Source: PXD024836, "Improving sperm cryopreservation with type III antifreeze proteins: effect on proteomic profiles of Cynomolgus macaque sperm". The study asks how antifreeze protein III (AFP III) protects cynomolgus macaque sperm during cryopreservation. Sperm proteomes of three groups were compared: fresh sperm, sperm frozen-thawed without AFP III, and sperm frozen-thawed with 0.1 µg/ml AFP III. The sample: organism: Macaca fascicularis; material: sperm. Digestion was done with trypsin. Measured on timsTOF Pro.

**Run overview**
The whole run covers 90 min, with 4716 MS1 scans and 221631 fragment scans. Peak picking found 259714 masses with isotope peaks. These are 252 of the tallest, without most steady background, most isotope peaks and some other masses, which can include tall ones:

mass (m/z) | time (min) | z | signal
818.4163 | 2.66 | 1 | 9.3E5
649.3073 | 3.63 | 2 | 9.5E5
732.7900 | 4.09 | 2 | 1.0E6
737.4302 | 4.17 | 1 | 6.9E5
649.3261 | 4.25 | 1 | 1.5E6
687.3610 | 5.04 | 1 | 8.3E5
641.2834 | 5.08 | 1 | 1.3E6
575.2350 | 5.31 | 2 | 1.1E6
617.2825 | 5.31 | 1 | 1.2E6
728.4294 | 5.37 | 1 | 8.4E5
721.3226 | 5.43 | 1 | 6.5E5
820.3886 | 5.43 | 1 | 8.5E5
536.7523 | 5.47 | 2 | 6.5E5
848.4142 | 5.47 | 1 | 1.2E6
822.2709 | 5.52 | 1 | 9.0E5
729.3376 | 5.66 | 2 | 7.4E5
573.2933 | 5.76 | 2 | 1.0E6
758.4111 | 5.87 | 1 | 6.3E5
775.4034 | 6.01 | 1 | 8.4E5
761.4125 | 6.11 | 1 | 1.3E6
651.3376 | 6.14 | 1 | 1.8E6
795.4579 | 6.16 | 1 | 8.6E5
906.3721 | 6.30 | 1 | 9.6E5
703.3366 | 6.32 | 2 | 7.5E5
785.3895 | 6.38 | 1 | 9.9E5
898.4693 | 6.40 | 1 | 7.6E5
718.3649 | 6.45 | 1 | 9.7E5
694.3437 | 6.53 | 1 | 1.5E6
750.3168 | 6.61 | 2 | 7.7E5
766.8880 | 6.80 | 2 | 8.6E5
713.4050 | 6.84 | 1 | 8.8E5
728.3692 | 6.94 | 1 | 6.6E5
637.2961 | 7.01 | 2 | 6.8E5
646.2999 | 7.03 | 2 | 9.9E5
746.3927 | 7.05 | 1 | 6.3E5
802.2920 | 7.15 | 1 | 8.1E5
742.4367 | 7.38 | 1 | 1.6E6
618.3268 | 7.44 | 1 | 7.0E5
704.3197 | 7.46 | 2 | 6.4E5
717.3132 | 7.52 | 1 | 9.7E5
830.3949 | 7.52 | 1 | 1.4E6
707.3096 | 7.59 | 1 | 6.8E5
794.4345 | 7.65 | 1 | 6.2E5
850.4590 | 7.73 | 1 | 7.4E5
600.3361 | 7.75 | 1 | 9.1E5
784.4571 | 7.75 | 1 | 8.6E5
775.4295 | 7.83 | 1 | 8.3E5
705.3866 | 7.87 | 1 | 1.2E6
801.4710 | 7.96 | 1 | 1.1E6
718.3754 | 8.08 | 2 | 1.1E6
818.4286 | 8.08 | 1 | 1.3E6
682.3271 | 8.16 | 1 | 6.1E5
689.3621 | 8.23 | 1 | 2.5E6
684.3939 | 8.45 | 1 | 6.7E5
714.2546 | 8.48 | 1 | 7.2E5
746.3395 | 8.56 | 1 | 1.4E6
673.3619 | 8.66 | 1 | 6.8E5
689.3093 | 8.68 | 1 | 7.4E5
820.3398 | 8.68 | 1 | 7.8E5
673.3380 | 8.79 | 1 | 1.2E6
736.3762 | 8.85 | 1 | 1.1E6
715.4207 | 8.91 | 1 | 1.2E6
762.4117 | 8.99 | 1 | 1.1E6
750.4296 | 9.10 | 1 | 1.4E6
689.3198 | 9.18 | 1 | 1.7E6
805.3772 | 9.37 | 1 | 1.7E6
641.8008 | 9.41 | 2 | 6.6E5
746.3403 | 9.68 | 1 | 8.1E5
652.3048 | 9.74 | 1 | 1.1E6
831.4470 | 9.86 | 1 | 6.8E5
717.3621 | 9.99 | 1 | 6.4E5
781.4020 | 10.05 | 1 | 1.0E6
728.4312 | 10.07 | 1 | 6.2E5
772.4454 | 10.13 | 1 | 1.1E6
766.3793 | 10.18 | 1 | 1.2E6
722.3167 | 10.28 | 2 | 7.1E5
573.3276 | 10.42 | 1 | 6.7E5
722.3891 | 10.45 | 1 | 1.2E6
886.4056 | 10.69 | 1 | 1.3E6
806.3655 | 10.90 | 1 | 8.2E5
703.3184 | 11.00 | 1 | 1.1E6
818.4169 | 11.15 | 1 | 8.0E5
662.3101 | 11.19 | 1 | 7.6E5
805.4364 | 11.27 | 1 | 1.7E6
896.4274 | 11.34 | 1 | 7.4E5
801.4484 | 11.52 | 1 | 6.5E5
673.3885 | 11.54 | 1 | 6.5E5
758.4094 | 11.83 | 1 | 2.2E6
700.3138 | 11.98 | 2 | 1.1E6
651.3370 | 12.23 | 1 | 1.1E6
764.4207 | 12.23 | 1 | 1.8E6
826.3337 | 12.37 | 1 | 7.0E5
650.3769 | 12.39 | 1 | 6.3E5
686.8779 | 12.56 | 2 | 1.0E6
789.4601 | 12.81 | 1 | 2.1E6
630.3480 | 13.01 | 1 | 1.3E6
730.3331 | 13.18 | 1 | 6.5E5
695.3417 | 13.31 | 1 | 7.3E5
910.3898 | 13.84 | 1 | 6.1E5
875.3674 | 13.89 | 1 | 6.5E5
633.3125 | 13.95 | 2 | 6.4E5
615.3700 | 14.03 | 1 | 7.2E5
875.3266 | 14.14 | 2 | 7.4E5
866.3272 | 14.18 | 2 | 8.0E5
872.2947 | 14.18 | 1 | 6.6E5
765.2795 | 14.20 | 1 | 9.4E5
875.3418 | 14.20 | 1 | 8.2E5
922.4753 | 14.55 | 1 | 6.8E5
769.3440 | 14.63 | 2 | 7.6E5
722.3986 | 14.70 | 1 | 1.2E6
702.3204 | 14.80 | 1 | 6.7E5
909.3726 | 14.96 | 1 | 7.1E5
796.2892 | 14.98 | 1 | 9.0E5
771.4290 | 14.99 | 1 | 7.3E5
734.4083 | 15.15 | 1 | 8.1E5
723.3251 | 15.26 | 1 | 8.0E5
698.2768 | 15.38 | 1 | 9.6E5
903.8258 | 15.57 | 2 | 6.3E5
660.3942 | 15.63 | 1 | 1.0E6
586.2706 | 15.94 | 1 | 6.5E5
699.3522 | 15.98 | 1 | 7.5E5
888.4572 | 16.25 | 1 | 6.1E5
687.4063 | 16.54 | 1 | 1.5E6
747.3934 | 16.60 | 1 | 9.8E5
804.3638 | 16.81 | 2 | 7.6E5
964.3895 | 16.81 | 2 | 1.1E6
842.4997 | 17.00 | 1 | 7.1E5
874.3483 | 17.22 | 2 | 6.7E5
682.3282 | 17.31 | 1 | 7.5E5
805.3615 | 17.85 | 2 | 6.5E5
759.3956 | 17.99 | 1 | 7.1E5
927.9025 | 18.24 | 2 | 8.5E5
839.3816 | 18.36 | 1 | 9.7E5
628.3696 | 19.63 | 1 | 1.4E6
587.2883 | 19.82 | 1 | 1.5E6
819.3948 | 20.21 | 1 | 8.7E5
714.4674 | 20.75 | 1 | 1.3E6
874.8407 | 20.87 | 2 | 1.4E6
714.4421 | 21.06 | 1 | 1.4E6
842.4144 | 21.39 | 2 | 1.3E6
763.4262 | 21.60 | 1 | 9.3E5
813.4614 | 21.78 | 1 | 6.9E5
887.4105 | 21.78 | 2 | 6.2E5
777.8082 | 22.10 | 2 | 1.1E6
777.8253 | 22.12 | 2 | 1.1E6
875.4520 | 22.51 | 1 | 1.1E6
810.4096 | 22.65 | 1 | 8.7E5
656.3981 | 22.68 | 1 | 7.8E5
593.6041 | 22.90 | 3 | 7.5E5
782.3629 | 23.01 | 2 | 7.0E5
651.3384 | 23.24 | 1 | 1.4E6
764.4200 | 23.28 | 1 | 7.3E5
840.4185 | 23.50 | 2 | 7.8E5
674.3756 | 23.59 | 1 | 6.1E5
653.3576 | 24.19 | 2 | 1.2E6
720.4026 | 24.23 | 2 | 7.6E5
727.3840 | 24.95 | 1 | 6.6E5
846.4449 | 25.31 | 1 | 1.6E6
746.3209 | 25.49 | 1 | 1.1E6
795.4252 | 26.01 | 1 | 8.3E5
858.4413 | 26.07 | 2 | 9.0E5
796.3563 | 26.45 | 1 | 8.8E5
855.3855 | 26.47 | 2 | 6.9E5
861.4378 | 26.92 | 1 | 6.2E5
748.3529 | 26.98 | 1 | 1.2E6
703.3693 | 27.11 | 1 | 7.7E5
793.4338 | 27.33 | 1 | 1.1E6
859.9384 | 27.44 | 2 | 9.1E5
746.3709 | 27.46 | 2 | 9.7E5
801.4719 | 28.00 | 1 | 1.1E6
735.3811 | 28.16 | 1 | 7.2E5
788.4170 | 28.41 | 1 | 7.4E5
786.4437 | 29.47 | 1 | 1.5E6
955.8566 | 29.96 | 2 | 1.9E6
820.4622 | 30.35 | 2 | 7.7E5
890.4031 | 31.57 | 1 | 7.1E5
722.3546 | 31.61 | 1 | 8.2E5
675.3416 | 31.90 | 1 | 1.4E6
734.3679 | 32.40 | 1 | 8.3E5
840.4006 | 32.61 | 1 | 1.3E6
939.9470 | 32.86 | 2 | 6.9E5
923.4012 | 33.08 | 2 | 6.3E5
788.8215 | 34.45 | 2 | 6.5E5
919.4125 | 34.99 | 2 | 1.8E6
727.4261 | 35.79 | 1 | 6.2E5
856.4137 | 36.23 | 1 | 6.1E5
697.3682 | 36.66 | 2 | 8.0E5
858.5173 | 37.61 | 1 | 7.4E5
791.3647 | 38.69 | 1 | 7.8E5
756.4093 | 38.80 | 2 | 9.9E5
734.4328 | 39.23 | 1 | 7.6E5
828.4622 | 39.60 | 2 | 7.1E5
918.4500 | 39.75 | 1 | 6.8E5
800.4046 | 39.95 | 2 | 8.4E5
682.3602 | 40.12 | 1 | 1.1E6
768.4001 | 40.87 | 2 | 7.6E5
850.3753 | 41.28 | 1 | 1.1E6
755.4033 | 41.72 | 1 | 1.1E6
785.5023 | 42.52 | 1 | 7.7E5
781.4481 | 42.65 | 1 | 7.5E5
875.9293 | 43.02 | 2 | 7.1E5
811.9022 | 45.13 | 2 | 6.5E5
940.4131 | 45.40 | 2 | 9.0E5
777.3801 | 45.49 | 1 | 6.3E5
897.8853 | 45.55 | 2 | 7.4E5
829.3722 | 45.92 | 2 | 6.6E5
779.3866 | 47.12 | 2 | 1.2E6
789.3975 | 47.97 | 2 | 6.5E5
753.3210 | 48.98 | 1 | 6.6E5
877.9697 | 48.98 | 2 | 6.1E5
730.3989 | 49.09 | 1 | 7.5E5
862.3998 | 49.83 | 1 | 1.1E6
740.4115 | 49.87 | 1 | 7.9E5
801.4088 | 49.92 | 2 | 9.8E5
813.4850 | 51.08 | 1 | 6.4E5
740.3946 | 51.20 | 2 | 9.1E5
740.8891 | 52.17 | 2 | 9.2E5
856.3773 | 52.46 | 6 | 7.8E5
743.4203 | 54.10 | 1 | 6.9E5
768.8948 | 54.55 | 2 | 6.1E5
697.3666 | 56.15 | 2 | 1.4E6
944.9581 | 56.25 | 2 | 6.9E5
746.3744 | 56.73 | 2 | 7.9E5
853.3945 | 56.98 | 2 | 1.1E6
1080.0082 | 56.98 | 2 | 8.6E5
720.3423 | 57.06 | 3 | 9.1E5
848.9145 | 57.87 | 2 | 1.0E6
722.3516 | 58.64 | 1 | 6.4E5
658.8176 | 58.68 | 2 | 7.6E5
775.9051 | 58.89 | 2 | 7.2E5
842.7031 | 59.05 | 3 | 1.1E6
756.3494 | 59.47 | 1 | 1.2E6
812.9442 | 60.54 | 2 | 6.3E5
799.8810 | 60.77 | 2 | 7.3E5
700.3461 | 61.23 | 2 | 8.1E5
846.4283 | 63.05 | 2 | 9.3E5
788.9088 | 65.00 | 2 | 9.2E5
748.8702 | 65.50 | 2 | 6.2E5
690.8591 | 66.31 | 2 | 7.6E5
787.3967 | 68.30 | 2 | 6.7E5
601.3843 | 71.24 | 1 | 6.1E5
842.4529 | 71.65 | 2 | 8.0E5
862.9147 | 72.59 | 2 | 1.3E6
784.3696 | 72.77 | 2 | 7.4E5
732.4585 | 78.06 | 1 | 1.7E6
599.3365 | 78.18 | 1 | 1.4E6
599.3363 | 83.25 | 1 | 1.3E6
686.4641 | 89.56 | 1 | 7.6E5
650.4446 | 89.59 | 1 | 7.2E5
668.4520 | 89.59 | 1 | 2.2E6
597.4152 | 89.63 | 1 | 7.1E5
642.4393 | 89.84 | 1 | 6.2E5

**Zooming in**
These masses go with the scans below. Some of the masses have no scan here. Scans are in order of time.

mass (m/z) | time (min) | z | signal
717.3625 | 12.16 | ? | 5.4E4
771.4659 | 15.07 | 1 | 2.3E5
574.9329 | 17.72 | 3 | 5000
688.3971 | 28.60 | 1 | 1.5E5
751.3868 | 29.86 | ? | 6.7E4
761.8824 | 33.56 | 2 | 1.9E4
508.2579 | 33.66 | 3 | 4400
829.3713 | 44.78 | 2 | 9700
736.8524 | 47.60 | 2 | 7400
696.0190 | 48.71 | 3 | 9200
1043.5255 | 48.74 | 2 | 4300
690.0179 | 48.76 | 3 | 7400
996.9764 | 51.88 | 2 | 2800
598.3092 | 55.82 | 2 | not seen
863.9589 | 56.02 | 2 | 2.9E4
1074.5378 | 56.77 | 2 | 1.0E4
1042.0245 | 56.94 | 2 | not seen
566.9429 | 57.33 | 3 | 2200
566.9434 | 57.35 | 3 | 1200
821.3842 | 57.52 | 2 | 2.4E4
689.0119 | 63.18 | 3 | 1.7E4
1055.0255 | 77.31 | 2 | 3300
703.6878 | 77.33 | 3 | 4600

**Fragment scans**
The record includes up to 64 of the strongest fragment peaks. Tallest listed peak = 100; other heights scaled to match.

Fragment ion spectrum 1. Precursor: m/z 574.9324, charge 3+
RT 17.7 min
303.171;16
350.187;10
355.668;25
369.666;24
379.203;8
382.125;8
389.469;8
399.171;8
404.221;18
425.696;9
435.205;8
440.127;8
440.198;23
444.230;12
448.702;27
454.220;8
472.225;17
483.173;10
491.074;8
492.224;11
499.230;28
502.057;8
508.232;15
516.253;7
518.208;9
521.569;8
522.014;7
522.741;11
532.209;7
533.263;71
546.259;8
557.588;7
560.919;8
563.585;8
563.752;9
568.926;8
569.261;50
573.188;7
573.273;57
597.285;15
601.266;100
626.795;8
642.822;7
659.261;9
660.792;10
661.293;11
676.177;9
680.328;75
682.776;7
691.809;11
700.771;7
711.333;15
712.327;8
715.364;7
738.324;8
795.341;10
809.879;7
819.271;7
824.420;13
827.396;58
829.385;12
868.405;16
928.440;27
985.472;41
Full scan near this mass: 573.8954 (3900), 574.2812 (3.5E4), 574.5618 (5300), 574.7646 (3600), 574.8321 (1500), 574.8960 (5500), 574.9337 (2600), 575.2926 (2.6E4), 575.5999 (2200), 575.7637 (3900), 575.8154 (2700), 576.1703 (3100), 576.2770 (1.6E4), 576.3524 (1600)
Call: RWEEHGTFFETQR
P(correct): 99%
Peak labels: 303.171 y2, 369.666 b5 2+, 404.221 y3, 444.230 a3, 448.702 b7 2+, 454.220 b3-H2O, 472.225 b3, 533.263 y4, 568.926 precursor-H2O 3+, 569.261 precursor-NH3 3+, 573.273 a4, 601.266 b4, 680.328 y5, 738.324 b5, 795.341 b6, 827.396 y6, 928.440 y7, 985.472 y8

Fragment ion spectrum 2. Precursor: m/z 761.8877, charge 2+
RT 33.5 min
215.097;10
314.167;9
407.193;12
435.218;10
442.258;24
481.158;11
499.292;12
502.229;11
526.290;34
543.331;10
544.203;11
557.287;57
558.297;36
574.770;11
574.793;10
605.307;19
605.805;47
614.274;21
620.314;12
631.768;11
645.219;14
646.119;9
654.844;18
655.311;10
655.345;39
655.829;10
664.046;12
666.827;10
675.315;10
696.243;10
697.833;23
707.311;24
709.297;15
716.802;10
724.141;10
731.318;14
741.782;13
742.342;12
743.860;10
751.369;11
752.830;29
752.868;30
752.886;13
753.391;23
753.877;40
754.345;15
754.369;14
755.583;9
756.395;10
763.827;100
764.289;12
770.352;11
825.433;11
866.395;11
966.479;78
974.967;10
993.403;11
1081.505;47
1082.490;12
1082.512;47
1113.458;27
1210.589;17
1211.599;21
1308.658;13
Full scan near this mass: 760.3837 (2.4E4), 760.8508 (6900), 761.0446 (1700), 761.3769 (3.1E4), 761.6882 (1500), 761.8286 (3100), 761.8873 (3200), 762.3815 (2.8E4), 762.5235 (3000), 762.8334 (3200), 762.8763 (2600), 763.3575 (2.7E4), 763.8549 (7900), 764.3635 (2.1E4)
Call: DVVKDPVEDELHK
P(correct): 99%
Peak labels: 215.097 b2, 314.167 b3, 435.218 y7 2+, 442.258 b4, 526.290 y4, 557.287 b5, 605.307 y10 2+, 620.314 b11 2+, 654.844 y11 2+, 752.886 precursor-H2O 2+, 753.391 precursor-NH3 2+, 770.352 y6, 966.479 y8, 1081.505 y9, 1082.512 y9 isotope, 1308.658 y11

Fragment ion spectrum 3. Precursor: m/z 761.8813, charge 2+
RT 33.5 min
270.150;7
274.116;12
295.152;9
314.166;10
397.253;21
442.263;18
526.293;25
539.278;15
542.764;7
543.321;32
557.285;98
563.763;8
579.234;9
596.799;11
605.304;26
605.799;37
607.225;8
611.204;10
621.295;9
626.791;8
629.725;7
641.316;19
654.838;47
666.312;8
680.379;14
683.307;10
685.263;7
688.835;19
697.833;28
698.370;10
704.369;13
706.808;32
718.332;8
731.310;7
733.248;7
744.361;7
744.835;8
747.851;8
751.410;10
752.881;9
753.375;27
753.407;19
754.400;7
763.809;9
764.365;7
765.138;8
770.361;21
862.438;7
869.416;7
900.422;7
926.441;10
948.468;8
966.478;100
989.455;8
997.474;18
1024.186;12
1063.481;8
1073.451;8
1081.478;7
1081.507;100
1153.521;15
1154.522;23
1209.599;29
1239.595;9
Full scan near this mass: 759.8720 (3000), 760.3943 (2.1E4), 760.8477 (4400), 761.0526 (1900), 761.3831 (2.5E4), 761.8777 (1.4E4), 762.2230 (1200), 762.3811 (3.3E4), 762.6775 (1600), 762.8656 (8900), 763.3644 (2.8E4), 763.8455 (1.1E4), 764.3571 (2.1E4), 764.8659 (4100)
Same precursor as scan 2 and at about the same time. The peaks in common include that scan's b4, b5, y4, y6, y8, y9, y10 2+ and y11 2+.
Call: DVVKDPVEDELHK
P(correct): 99%
Peak labels: 314.166 b3, 397.253 y3, 442.263 b4, 526.293 y4, 539.278 b5-H2O, 557.285 b5, 563.763 b10 2+, 605.304 y10 2+, 641.316 y5, 654.838 y11 2+, 688.835 b12 2+, 704.369 y12 2+, 752.881 precursor-H2O 2+, 753.375 precursor-NH3 2+, 753.407 b7, 770.361 y6, 948.468 y8-H2O, 966.478 y8, 997.474 b9, 1081.507 y9, 1209.599 y10, 1239.595 b11

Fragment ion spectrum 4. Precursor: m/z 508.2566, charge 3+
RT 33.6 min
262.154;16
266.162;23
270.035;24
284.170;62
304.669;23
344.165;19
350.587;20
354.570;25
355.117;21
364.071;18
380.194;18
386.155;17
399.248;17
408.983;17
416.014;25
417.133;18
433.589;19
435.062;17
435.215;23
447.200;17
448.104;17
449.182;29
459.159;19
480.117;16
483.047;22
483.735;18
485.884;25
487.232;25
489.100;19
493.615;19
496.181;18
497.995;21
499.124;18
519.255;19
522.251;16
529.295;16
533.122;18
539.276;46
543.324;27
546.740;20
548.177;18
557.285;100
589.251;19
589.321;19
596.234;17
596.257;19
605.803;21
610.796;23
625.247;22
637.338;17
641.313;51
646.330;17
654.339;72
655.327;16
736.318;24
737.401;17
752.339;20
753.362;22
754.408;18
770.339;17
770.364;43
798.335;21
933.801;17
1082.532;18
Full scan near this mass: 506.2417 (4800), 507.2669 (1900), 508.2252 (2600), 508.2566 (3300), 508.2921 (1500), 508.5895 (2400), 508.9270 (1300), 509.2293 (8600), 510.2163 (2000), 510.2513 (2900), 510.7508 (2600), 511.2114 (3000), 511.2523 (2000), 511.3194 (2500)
The same neutral mass as scan 3, at another charge and at about the same time. Shared peaks include scan 3's b5, y5 and y6.
Call: DVVKDPVEDELHK
P(correct): 80%
Peak labels: 284.170 y2, 435.215 y7 2+, 483.735 y8 2+, 529.295 a5, 539.276 b5-H2O, 557.285 b5, 641.313 y5, 646.330 y11-NH3 2+, 654.339 b6, 752.339 y6-H2O, 770.364 y6

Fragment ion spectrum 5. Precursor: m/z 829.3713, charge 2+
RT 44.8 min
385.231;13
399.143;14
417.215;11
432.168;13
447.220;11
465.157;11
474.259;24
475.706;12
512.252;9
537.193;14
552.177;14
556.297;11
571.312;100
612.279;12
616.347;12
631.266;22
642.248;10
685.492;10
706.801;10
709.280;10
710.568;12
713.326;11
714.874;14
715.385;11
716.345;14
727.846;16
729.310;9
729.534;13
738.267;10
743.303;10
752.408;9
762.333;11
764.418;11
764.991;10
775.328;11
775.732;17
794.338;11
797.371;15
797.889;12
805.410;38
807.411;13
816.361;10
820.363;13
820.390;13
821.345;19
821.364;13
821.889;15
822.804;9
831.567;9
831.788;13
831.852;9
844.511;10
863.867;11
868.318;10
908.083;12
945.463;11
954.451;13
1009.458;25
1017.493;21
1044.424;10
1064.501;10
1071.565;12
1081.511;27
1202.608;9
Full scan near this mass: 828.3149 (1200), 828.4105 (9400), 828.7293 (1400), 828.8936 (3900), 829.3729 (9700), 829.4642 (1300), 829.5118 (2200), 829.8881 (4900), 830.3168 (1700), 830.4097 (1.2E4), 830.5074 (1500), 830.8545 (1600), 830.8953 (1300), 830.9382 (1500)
Call: LSDDFAGM[Oxidation]SFPEVAR
P(correct): 90%
Peak labels: 465.157 SDDF internal, 474.259 y4, 571.312 y5, 631.266 b6-H2O, 729.310 y13 2+, 797.371 precursor-CH4SO 2+, 805.410 y7, 820.363 precursor-H2O 2+, 945.463 y9-CH4SO, 1009.458 y9

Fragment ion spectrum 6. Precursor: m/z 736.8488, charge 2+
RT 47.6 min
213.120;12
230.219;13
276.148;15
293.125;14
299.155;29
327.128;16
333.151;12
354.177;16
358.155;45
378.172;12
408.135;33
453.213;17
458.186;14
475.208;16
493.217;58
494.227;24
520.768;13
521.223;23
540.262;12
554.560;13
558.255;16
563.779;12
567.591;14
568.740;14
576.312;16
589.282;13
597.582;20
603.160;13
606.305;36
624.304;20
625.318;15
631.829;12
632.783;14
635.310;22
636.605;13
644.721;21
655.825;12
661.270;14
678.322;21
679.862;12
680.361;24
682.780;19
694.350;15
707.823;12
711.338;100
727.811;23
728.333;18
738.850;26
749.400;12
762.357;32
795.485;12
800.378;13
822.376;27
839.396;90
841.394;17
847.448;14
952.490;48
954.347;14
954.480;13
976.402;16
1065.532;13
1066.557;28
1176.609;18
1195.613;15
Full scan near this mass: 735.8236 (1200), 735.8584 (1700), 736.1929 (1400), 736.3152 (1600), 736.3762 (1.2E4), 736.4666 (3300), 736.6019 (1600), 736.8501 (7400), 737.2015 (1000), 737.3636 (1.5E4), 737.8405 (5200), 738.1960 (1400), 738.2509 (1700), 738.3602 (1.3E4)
Call: YN[Deamidated]ELLQSYQWK
P(correct): 98%
Peak labels: 358.155 N[Deamidated]EL internal, 408.135 b3, 521.223 b4, 624.304 y4, 711.338 y5, 728.333 precursor-NH3 2+, 762.357 b6, 822.376 y6-NH3, 839.396 y6

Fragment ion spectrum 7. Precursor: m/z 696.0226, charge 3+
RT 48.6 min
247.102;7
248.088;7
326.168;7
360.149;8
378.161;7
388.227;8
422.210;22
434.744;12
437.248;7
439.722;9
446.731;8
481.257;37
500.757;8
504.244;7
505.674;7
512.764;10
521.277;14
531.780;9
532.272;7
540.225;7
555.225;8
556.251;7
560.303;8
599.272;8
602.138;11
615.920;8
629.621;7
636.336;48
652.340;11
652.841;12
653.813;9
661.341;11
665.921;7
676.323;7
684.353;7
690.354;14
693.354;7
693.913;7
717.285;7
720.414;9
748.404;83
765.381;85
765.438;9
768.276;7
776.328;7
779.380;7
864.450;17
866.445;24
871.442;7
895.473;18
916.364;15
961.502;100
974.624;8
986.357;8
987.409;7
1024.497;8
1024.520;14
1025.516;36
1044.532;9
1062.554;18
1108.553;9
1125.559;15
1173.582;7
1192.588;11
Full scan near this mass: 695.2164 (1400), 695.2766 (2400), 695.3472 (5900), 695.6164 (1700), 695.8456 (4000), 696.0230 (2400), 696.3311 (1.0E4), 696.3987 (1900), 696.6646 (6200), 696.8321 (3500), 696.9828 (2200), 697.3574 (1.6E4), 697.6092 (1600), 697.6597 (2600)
Call: NAVHVNLFETPVEAQYVR
P(correct): 99%
Peak labels: 326.168 PVE internal, 378.161 FET internal, 422.210 b4, 437.248 y3, 439.722 b8-NH3 2+, 481.257 y8 2+, 504.244 b9-NH3 2+, 512.764 b9 2+, 521.277 b5, 531.780 y9 2+, 636.336 y5, 652.340 b12-H2O 2+, 652.841 b12-NH3 2+, 661.341 b12 2+, 690.354 precursor-NH3 3+, 720.414 a7, 748.404 b7, 765.381 y6, 864.450 y7, 895.473 b8, 961.502 y8, 1024.520 b9, 1044.532 y9-H2O, 1062.554 y9, 1125.559 b10, 1173.582 y10-H2O

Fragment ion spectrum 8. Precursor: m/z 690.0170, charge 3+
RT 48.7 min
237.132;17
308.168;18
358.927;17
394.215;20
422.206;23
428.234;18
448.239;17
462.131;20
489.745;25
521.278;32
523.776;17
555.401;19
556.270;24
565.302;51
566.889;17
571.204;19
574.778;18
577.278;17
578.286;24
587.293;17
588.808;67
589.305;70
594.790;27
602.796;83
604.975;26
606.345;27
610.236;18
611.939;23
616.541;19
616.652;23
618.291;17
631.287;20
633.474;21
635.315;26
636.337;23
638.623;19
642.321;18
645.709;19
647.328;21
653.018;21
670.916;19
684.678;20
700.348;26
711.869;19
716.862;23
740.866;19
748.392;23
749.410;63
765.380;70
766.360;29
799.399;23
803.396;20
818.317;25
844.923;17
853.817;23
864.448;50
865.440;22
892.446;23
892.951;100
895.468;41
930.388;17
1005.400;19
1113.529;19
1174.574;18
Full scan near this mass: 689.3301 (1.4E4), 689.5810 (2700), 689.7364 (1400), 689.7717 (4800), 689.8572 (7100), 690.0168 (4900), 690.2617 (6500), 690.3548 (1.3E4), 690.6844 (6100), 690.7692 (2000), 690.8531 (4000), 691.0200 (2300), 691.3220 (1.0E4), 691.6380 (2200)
Call: NAVHVNLFET[Dehydrated]PVEAQYVR
P(correct): 25%
Competing matches: NAVHVNLFE[Dehydrated]TPVEAQYVR - 15%
The peaks do not settle the modification site.
Peak labels, taking the likeliest candidate: 308.168 AVH internal, 394.215 a4, 422.206 b4, 448.239 b8 2+, 521.278 b5, 565.302 y4, 578.286 y10-H2O 2+, 587.293 y10 2+, 602.796 b11 2+, 618.291 b6-NH3, 635.315 b6, 636.337 y5, 716.862 b13 2+, 748.392 b7, 765.380 y6, 864.448 y7, 892.446 y15 2+, 895.468 b8

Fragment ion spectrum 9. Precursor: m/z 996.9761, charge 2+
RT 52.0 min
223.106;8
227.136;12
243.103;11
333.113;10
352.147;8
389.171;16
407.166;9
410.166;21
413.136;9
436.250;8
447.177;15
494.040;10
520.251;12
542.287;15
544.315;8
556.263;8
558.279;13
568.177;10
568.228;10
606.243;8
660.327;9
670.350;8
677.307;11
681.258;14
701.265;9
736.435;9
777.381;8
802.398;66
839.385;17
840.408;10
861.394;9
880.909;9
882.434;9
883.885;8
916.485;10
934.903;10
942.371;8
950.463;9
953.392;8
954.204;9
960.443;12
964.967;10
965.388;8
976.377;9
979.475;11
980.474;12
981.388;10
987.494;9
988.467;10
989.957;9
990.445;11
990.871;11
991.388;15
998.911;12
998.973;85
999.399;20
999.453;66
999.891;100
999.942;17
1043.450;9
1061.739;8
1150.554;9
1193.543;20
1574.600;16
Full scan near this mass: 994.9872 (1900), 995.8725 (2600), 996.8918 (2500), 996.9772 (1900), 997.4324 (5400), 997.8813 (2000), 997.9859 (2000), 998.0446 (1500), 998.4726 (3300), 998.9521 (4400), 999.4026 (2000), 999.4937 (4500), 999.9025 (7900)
Call: not identified

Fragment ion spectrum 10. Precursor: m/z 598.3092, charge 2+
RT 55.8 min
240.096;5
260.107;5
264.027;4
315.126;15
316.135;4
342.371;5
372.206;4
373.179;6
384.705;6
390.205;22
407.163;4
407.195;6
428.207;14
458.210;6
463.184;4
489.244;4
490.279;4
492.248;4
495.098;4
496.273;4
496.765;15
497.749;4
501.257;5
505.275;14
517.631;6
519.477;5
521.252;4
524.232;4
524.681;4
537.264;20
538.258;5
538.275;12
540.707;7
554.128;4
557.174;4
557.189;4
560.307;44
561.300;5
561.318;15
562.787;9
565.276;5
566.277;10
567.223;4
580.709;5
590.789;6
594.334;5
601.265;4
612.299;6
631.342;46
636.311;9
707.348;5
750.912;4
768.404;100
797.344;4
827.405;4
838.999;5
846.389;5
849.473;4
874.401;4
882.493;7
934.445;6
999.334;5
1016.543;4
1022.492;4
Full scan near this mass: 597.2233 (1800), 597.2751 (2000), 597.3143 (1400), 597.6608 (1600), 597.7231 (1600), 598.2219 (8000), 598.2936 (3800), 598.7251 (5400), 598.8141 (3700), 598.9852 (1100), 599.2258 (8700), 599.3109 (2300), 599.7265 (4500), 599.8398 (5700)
Call: ADQLHAAVGASR
P(correct): 99%
Peak labels: 315.126 b3, 373.179 y4-NH3, 384.705 y8 2+, 390.205 y4, 428.207 b4, 496.273 y10-H2O 2+, 496.765 y10-NH3 2+, 505.275 y10 2+, 560.307 y6, 562.787 y11 2+, 631.342 y7, 636.311 b6, 707.348 b7, 768.404 y8, 846.389 b9-NH3

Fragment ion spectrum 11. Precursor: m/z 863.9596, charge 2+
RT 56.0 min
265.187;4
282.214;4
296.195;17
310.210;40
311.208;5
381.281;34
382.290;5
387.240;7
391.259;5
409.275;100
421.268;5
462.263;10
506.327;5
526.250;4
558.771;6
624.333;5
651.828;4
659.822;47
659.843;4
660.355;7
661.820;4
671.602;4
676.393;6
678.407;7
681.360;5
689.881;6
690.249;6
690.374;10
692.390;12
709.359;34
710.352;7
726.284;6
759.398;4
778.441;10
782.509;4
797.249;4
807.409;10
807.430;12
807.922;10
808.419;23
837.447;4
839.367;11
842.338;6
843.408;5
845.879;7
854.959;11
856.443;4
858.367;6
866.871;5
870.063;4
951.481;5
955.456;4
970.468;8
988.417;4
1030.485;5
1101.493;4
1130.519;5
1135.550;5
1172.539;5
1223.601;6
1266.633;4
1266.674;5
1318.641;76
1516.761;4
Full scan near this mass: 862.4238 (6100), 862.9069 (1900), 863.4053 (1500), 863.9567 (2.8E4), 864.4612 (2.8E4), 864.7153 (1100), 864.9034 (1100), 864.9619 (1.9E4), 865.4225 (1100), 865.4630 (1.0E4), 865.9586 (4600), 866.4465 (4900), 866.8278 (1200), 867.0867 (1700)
Call: LPVVPGEEETTILMAK
P(correct): 90%
Peak labels: 282.214 a3, 296.195 PVV internal, 310.210 b3, 381.281 a4, 391.259 b4-H2O, 409.275 b4, 462.263 y4, 506.327 b5, 659.822 y12 2+, 676.393 y6, 692.390 b7, 709.359 y13 2+, 807.430 y15 2+, 854.959 precursor-H2O 2+, 1318.641 y12, 1516.761 y14

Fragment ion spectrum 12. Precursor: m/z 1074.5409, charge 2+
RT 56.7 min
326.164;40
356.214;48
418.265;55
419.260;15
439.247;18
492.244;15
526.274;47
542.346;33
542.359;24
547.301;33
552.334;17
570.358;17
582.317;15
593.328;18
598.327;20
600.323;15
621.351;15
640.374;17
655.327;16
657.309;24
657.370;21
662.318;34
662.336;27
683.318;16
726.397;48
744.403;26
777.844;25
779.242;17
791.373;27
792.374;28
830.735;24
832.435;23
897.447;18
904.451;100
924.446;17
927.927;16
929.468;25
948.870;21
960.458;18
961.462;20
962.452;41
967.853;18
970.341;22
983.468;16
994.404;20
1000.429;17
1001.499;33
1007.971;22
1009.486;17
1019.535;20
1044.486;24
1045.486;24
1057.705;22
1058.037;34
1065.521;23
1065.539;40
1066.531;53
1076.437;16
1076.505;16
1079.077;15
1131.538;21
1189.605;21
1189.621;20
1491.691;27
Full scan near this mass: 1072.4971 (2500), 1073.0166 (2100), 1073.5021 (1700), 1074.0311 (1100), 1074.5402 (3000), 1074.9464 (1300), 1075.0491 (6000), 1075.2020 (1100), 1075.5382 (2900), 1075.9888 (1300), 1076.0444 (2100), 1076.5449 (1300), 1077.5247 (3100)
Call: ILETLSSSEGNILEDESAIK
P(correct): 99%
Peak labels: 356.214 b3, 418.265 y4, 439.247 b4-H2O, 542.346 a5, 547.301 y5, 552.334 b5-H2O, 570.358 b5, 657.370 b6, 662.336 y6, 726.397 b7-H2O, 744.403 b7, 791.373 y7, 904.451 y8, 961.462 y18 2+, 1009.486 y19-NH3 2+, 1065.539 precursor-H2O 2+, 1131.538 b11, 1491.691 y14

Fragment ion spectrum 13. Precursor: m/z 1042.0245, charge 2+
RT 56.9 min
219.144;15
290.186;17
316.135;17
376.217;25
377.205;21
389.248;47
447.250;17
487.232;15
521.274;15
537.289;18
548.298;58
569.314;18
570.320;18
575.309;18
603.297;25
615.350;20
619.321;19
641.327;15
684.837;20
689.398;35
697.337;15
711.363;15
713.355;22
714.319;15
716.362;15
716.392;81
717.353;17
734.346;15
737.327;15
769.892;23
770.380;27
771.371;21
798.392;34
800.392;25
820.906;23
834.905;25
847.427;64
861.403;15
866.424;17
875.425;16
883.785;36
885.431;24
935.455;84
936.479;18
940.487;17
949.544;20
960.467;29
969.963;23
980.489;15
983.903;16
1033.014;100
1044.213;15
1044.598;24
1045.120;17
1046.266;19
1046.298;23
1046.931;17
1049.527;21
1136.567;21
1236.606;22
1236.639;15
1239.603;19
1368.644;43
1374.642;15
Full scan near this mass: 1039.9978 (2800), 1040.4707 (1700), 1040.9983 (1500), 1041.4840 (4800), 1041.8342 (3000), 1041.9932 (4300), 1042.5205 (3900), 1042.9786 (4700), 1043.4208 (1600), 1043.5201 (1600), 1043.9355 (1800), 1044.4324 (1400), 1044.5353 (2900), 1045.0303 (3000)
Call: FGIVEGLMTTVHSYTATQK
P(correct): 99%
Peak labels: 290.186 a3, 376.217 y3, 447.250 y4, 548.298 y5, 603.297 b6, 711.363 y6, 716.392 b7, 798.392 y7, 847.427 b8, 935.455 y8, 960.467 b18-NH3 2+, 1033.014 precursor-H2O 2+, 1049.527 b10, 1236.606 y11

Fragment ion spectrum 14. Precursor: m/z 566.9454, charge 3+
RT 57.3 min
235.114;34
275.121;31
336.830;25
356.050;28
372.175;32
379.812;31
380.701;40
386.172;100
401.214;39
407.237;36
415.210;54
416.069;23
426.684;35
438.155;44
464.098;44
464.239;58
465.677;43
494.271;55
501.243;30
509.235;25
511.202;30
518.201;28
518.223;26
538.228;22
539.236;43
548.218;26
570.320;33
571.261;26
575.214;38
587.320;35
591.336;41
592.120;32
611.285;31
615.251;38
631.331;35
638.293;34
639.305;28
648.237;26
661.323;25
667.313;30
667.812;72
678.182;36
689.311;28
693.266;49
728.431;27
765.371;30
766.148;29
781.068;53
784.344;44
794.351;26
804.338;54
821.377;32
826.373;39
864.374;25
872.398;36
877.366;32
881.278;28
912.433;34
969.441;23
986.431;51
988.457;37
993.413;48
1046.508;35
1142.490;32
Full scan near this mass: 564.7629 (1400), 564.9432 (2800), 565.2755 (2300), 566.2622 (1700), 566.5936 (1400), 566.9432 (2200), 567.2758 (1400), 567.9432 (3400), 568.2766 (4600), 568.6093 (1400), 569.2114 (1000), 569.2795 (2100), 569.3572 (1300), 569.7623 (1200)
Call: LSWNLVNSFPHHTF
P(correct): 70%
Peak labels: 501.243 b4, 638.293 y5, 872.398 y7, 986.431 y8

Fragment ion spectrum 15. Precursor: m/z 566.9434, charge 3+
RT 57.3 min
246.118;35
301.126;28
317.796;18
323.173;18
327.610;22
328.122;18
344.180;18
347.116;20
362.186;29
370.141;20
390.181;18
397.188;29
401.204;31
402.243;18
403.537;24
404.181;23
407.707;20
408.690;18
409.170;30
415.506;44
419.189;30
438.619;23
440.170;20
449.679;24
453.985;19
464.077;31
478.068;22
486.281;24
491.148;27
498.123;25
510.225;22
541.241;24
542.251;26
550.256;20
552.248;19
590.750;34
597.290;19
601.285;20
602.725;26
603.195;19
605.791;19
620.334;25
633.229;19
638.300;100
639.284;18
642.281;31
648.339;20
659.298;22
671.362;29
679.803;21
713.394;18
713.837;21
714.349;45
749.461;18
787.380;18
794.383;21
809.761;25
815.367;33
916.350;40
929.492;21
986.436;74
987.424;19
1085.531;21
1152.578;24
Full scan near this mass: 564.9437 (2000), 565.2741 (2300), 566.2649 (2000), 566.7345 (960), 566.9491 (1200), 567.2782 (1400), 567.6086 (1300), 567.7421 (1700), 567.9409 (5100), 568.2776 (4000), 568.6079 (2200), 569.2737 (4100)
Call: LSWNLVNSFPHHTF
P(correct): 50%
Peak labels: 541.241 y4, 597.290 b5-NH3, 638.300 y5, 648.339 b11 2+, 713.394 b6, 986.436 y8, 1085.531 y9

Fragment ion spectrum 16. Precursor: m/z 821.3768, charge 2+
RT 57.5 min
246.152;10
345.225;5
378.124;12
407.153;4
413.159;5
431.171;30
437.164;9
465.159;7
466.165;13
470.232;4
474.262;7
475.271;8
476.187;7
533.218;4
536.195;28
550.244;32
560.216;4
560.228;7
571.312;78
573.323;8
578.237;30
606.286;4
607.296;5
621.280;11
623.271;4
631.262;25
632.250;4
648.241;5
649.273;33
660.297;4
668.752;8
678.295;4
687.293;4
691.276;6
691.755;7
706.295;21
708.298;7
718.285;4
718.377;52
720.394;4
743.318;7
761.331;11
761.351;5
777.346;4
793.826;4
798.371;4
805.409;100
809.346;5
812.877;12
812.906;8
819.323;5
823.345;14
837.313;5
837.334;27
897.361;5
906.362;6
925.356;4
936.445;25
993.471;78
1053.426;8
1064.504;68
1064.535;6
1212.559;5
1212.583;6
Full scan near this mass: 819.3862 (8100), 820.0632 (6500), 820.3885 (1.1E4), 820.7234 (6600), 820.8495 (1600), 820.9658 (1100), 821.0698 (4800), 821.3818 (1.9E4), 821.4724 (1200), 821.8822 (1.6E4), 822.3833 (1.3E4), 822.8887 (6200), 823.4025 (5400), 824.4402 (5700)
Against scan 5, this peptide measures about 15.99 Da lighter. The peaks in common include that scan's y4, y5 and y7. Moved by the same mass: scan 5's y9 to 993.471.
Call: LSDDFAGMSFPEVAR
P(correct): 99%
Peak labels: 246.152 y2, 378.124 DDF internal, 413.159 b4-H2O, 431.171 b4, 474.262 y4, 550.244 a5, 560.228 b5-H2O, 571.312 y5, 578.237 b5, 606.286 y11 2+, 621.280 a6, 631.262 b6-H2O, 649.273 b6, 678.295 a7, 706.295 b7, 718.377 y6, 805.409 y7, 819.323 b8-H2O, 837.334 b8, 906.362 b9-H2O, 936.445 y8, 993.471 y9, 1053.426 b10-H2O, 1064.504 y10

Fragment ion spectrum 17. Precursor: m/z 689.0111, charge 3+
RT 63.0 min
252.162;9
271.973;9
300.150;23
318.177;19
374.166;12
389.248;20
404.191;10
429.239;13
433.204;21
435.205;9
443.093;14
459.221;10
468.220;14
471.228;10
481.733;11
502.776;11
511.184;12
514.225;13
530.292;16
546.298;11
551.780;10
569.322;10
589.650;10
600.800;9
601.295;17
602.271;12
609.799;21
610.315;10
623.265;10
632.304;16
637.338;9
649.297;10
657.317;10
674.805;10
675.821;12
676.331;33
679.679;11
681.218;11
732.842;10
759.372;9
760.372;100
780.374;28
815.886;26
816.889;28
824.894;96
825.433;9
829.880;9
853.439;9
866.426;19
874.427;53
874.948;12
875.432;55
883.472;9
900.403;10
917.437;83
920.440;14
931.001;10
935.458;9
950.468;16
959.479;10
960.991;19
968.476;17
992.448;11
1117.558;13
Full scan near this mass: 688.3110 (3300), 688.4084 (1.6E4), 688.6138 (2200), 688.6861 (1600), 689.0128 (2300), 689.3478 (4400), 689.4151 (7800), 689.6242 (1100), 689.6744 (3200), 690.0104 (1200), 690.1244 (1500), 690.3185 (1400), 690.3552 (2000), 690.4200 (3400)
Compared with scan 13, this peptide measures about 18.02 Da lighter. Shifted by that mass: scan 13's y4 to 429.239, y7 to 780.374, y8 to 917.437.
Call: FGIVEGLMTTVHSYTAT[Dehydrated]QK
P(correct): 70%
Competing matches: FGIVEGLMTTVHSYT[Dehydrated]ATQK - 15%
The peaks do not settle the modification site.
Peak labels, taking the likeliest candidate: 300.150 EGL internal, 318.177 b3, 429.239 y4, 433.204 MTTV internal, 459.221 y8 2+, 530.292 y5, 600.800 y11-H2O 2+, 601.295 y11-NH3 2+, 609.799 y11 2+, 759.372 b14-H2O 2+, 760.372 y14 2+, 780.374 y7, 815.886 y15-H2O 2+, 824.894 y15 2+, 874.427 y16 2+, 900.403 y8-NH3, 917.437 y8, 950.468 y18-H2O 2+, 959.479 y18 2+, 1117.558 y10

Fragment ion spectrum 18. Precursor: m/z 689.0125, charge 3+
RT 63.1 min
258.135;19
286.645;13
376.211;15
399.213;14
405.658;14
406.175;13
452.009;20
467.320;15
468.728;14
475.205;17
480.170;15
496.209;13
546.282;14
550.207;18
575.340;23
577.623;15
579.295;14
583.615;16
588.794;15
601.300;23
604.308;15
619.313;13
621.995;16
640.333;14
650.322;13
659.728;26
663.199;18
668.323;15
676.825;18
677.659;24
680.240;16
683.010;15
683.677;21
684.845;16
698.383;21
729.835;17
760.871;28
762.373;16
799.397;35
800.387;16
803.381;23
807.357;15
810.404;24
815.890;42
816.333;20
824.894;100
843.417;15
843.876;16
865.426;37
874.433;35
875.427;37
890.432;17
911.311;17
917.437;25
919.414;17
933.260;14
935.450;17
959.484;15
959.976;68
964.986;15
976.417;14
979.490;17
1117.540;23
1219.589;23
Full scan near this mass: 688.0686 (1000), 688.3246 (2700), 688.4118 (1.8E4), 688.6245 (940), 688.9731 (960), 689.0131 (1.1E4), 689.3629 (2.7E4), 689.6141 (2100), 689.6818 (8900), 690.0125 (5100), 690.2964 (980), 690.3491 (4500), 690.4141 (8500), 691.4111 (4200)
Call: no peptide assigned

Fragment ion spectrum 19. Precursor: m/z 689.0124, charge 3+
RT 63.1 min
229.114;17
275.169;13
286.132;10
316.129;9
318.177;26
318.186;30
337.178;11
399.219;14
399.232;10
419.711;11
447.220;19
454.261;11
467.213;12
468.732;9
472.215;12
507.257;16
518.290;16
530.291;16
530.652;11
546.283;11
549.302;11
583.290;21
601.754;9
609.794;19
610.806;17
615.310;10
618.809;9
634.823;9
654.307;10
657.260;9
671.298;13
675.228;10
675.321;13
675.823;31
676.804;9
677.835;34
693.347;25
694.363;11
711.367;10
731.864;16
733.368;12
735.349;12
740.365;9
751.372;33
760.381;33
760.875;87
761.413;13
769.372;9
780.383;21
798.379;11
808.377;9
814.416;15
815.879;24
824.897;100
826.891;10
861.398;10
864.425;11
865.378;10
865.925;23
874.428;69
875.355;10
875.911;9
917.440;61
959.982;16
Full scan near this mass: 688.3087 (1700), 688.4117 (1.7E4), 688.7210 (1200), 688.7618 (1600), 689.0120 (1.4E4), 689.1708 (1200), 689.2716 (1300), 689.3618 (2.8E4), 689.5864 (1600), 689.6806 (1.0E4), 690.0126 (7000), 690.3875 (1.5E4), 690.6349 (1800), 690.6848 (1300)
Call: FGIVEGLMTTVHSYT[Dehydrated]ATQK
P(correct): 40%
Competing matches: FGIVEGLMTTVHSYTAT[Dehydrated]QK - 40%
The peaks do not settle the modification site.
Peak labels, taking the likeliest candidate: 229.114 VE internal, 275.169 y2, 318.177 b3, 399.219 GIVE internal, 399.232 b4-H2O, 447.220 LMTT internal, 518.290 a5, 530.291 y5, 546.283 b5, 583.290 y16 3+, 609.794 y11 2+, 675.321 y12 2+, 677.835 b13-H2O 2+, 693.347 y6, 731.864 y13 2+, 751.372 y14-H2O 2+, 760.381 y14 2+, 780.383 y7, 815.879 y15-H2O 2+, 824.897 y15 2+, 865.925 y16-NH3 2+, 874.428 y16 2+, 917.440 y8, 959.982 b18 2+

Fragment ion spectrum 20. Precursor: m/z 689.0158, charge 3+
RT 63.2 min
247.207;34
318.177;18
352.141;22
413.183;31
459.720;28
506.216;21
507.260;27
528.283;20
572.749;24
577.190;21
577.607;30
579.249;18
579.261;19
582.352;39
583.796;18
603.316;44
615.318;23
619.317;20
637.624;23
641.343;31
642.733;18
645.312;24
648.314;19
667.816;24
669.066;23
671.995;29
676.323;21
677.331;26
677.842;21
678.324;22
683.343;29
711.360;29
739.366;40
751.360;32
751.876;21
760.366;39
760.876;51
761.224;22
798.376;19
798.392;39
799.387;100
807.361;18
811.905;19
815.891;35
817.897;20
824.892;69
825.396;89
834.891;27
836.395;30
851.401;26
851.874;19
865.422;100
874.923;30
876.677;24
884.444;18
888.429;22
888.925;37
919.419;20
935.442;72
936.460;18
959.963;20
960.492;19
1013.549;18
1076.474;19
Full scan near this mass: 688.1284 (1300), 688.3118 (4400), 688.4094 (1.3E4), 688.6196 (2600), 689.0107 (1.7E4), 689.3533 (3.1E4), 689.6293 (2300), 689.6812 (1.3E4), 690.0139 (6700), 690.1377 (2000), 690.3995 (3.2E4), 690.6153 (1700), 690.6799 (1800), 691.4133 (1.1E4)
Call: FGIVEGLMT[Dehydrated]TVHSYTATQK
P(correct): 20%
Competing matches: FGIVEGLMTT[Dehydrated]VHSYTATQK - 20%
The peaks do not settle the modification site.
Peak labels, taking the likeliest candidate: 318.177 b3, 459.720 y8-NH3 2+, 528.283 b5-H2O, 603.316 b6, 677.842 b13 2+, 683.343 precursor-NH3 3+, 711.360 y6, 751.360 y14-H2O 2+, 751.876 y14-NH3 2+, 760.366 y14 2+, 798.392 y7, 815.891 y15-H2O 2+, 824.892 y15 2+, 825.396 y15 2+ isotope, 836.395 b16-H2O 2+, 865.422 y16-H2O 2+, 935.442 y8, 959.963 b18 2+

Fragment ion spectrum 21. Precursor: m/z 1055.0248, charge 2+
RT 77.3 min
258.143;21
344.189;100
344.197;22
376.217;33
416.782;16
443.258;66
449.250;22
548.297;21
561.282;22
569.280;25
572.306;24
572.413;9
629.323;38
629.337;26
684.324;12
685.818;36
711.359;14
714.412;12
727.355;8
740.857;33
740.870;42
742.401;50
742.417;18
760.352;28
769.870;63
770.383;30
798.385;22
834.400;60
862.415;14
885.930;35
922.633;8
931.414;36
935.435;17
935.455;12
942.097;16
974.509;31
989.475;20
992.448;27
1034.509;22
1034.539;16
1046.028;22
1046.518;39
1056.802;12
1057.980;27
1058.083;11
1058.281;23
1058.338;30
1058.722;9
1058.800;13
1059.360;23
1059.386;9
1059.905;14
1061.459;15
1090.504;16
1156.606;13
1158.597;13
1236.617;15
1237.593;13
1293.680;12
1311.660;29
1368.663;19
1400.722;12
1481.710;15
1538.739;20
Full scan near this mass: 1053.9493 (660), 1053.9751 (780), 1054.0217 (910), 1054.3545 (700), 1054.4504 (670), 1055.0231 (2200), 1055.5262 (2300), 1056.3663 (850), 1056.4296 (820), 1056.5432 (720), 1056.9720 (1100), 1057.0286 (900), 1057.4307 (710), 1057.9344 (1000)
Compared with scan 13, the neutral mass is about 26.00 Da heavier. Recurring here: that scan's y3, y5, y6, y7, y8 and y11.
Call: [Delta:H(2)C(2)]-FGIVEGLMTTVHSYTATQK
P(correct): 90%
Peak labels: 258.143 y2-NH3, 344.197 b3, 376.217 y3, 443.258 b4, 548.297 y5, 572.306 b5, 629.323 b6, 684.324 y12 2+, 711.359 y6, 714.412 a7, 740.870 y13 2+, 742.417 b7, 798.385 y7, 935.455 y8, 974.509 b9, 1034.539 y9, 1046.028 precursor-H2O 2+, 1046.518 precursor-NH3 2+, 1156.606 b11-H2O, 1236.617 y11, 1293.680 b12-H2O, 1311.660 b12

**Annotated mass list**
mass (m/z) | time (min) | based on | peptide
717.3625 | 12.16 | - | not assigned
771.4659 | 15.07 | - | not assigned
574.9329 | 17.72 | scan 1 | RWEEHGTFFETQR
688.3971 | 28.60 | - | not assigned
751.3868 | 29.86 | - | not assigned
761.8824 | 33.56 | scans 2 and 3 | DVVKDPVEDELHK
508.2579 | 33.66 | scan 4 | DVVKDPVEDELHK (uncertain)
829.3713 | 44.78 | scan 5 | LSDDFAGM[Oxidation]SFPEVAR
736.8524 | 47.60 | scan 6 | YN[Deamidated]ELLQSYQWK
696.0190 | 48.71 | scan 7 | NAVHVNLFETPVEAQYVR
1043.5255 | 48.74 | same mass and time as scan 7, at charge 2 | NAVHVNLFETPVEAQYVR
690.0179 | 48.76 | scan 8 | NAVHVNLFET[Dehydrated]PVEAQYVR (only a guess)
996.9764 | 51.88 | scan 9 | not assigned
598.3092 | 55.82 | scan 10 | ADQLHAAVGASR
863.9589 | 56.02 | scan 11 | LPVVPGEEETTILMAK
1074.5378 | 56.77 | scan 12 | ILETLSSSEGNILEDESAIK
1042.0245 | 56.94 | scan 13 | FGIVEGLMTTVHSYTATQK
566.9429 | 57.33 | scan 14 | LSWNLVNSFPHHTF (uncertain)
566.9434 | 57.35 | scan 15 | LSWNLVNSFPHHTF (uncertain)
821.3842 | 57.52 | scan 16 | LSDDFAGMSFPEVAR
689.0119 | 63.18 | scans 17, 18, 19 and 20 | FGIVEGLMTTVHSYTAT[Dehydrated]QK (site uncertain)
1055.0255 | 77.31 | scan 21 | [Delta:H(2)C(2)]-FGIVEGLMTTVHSYTATQK
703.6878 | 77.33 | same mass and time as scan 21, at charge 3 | [Delta:H(2)C(2)]-FGIVEGLMTTVHSYTATQK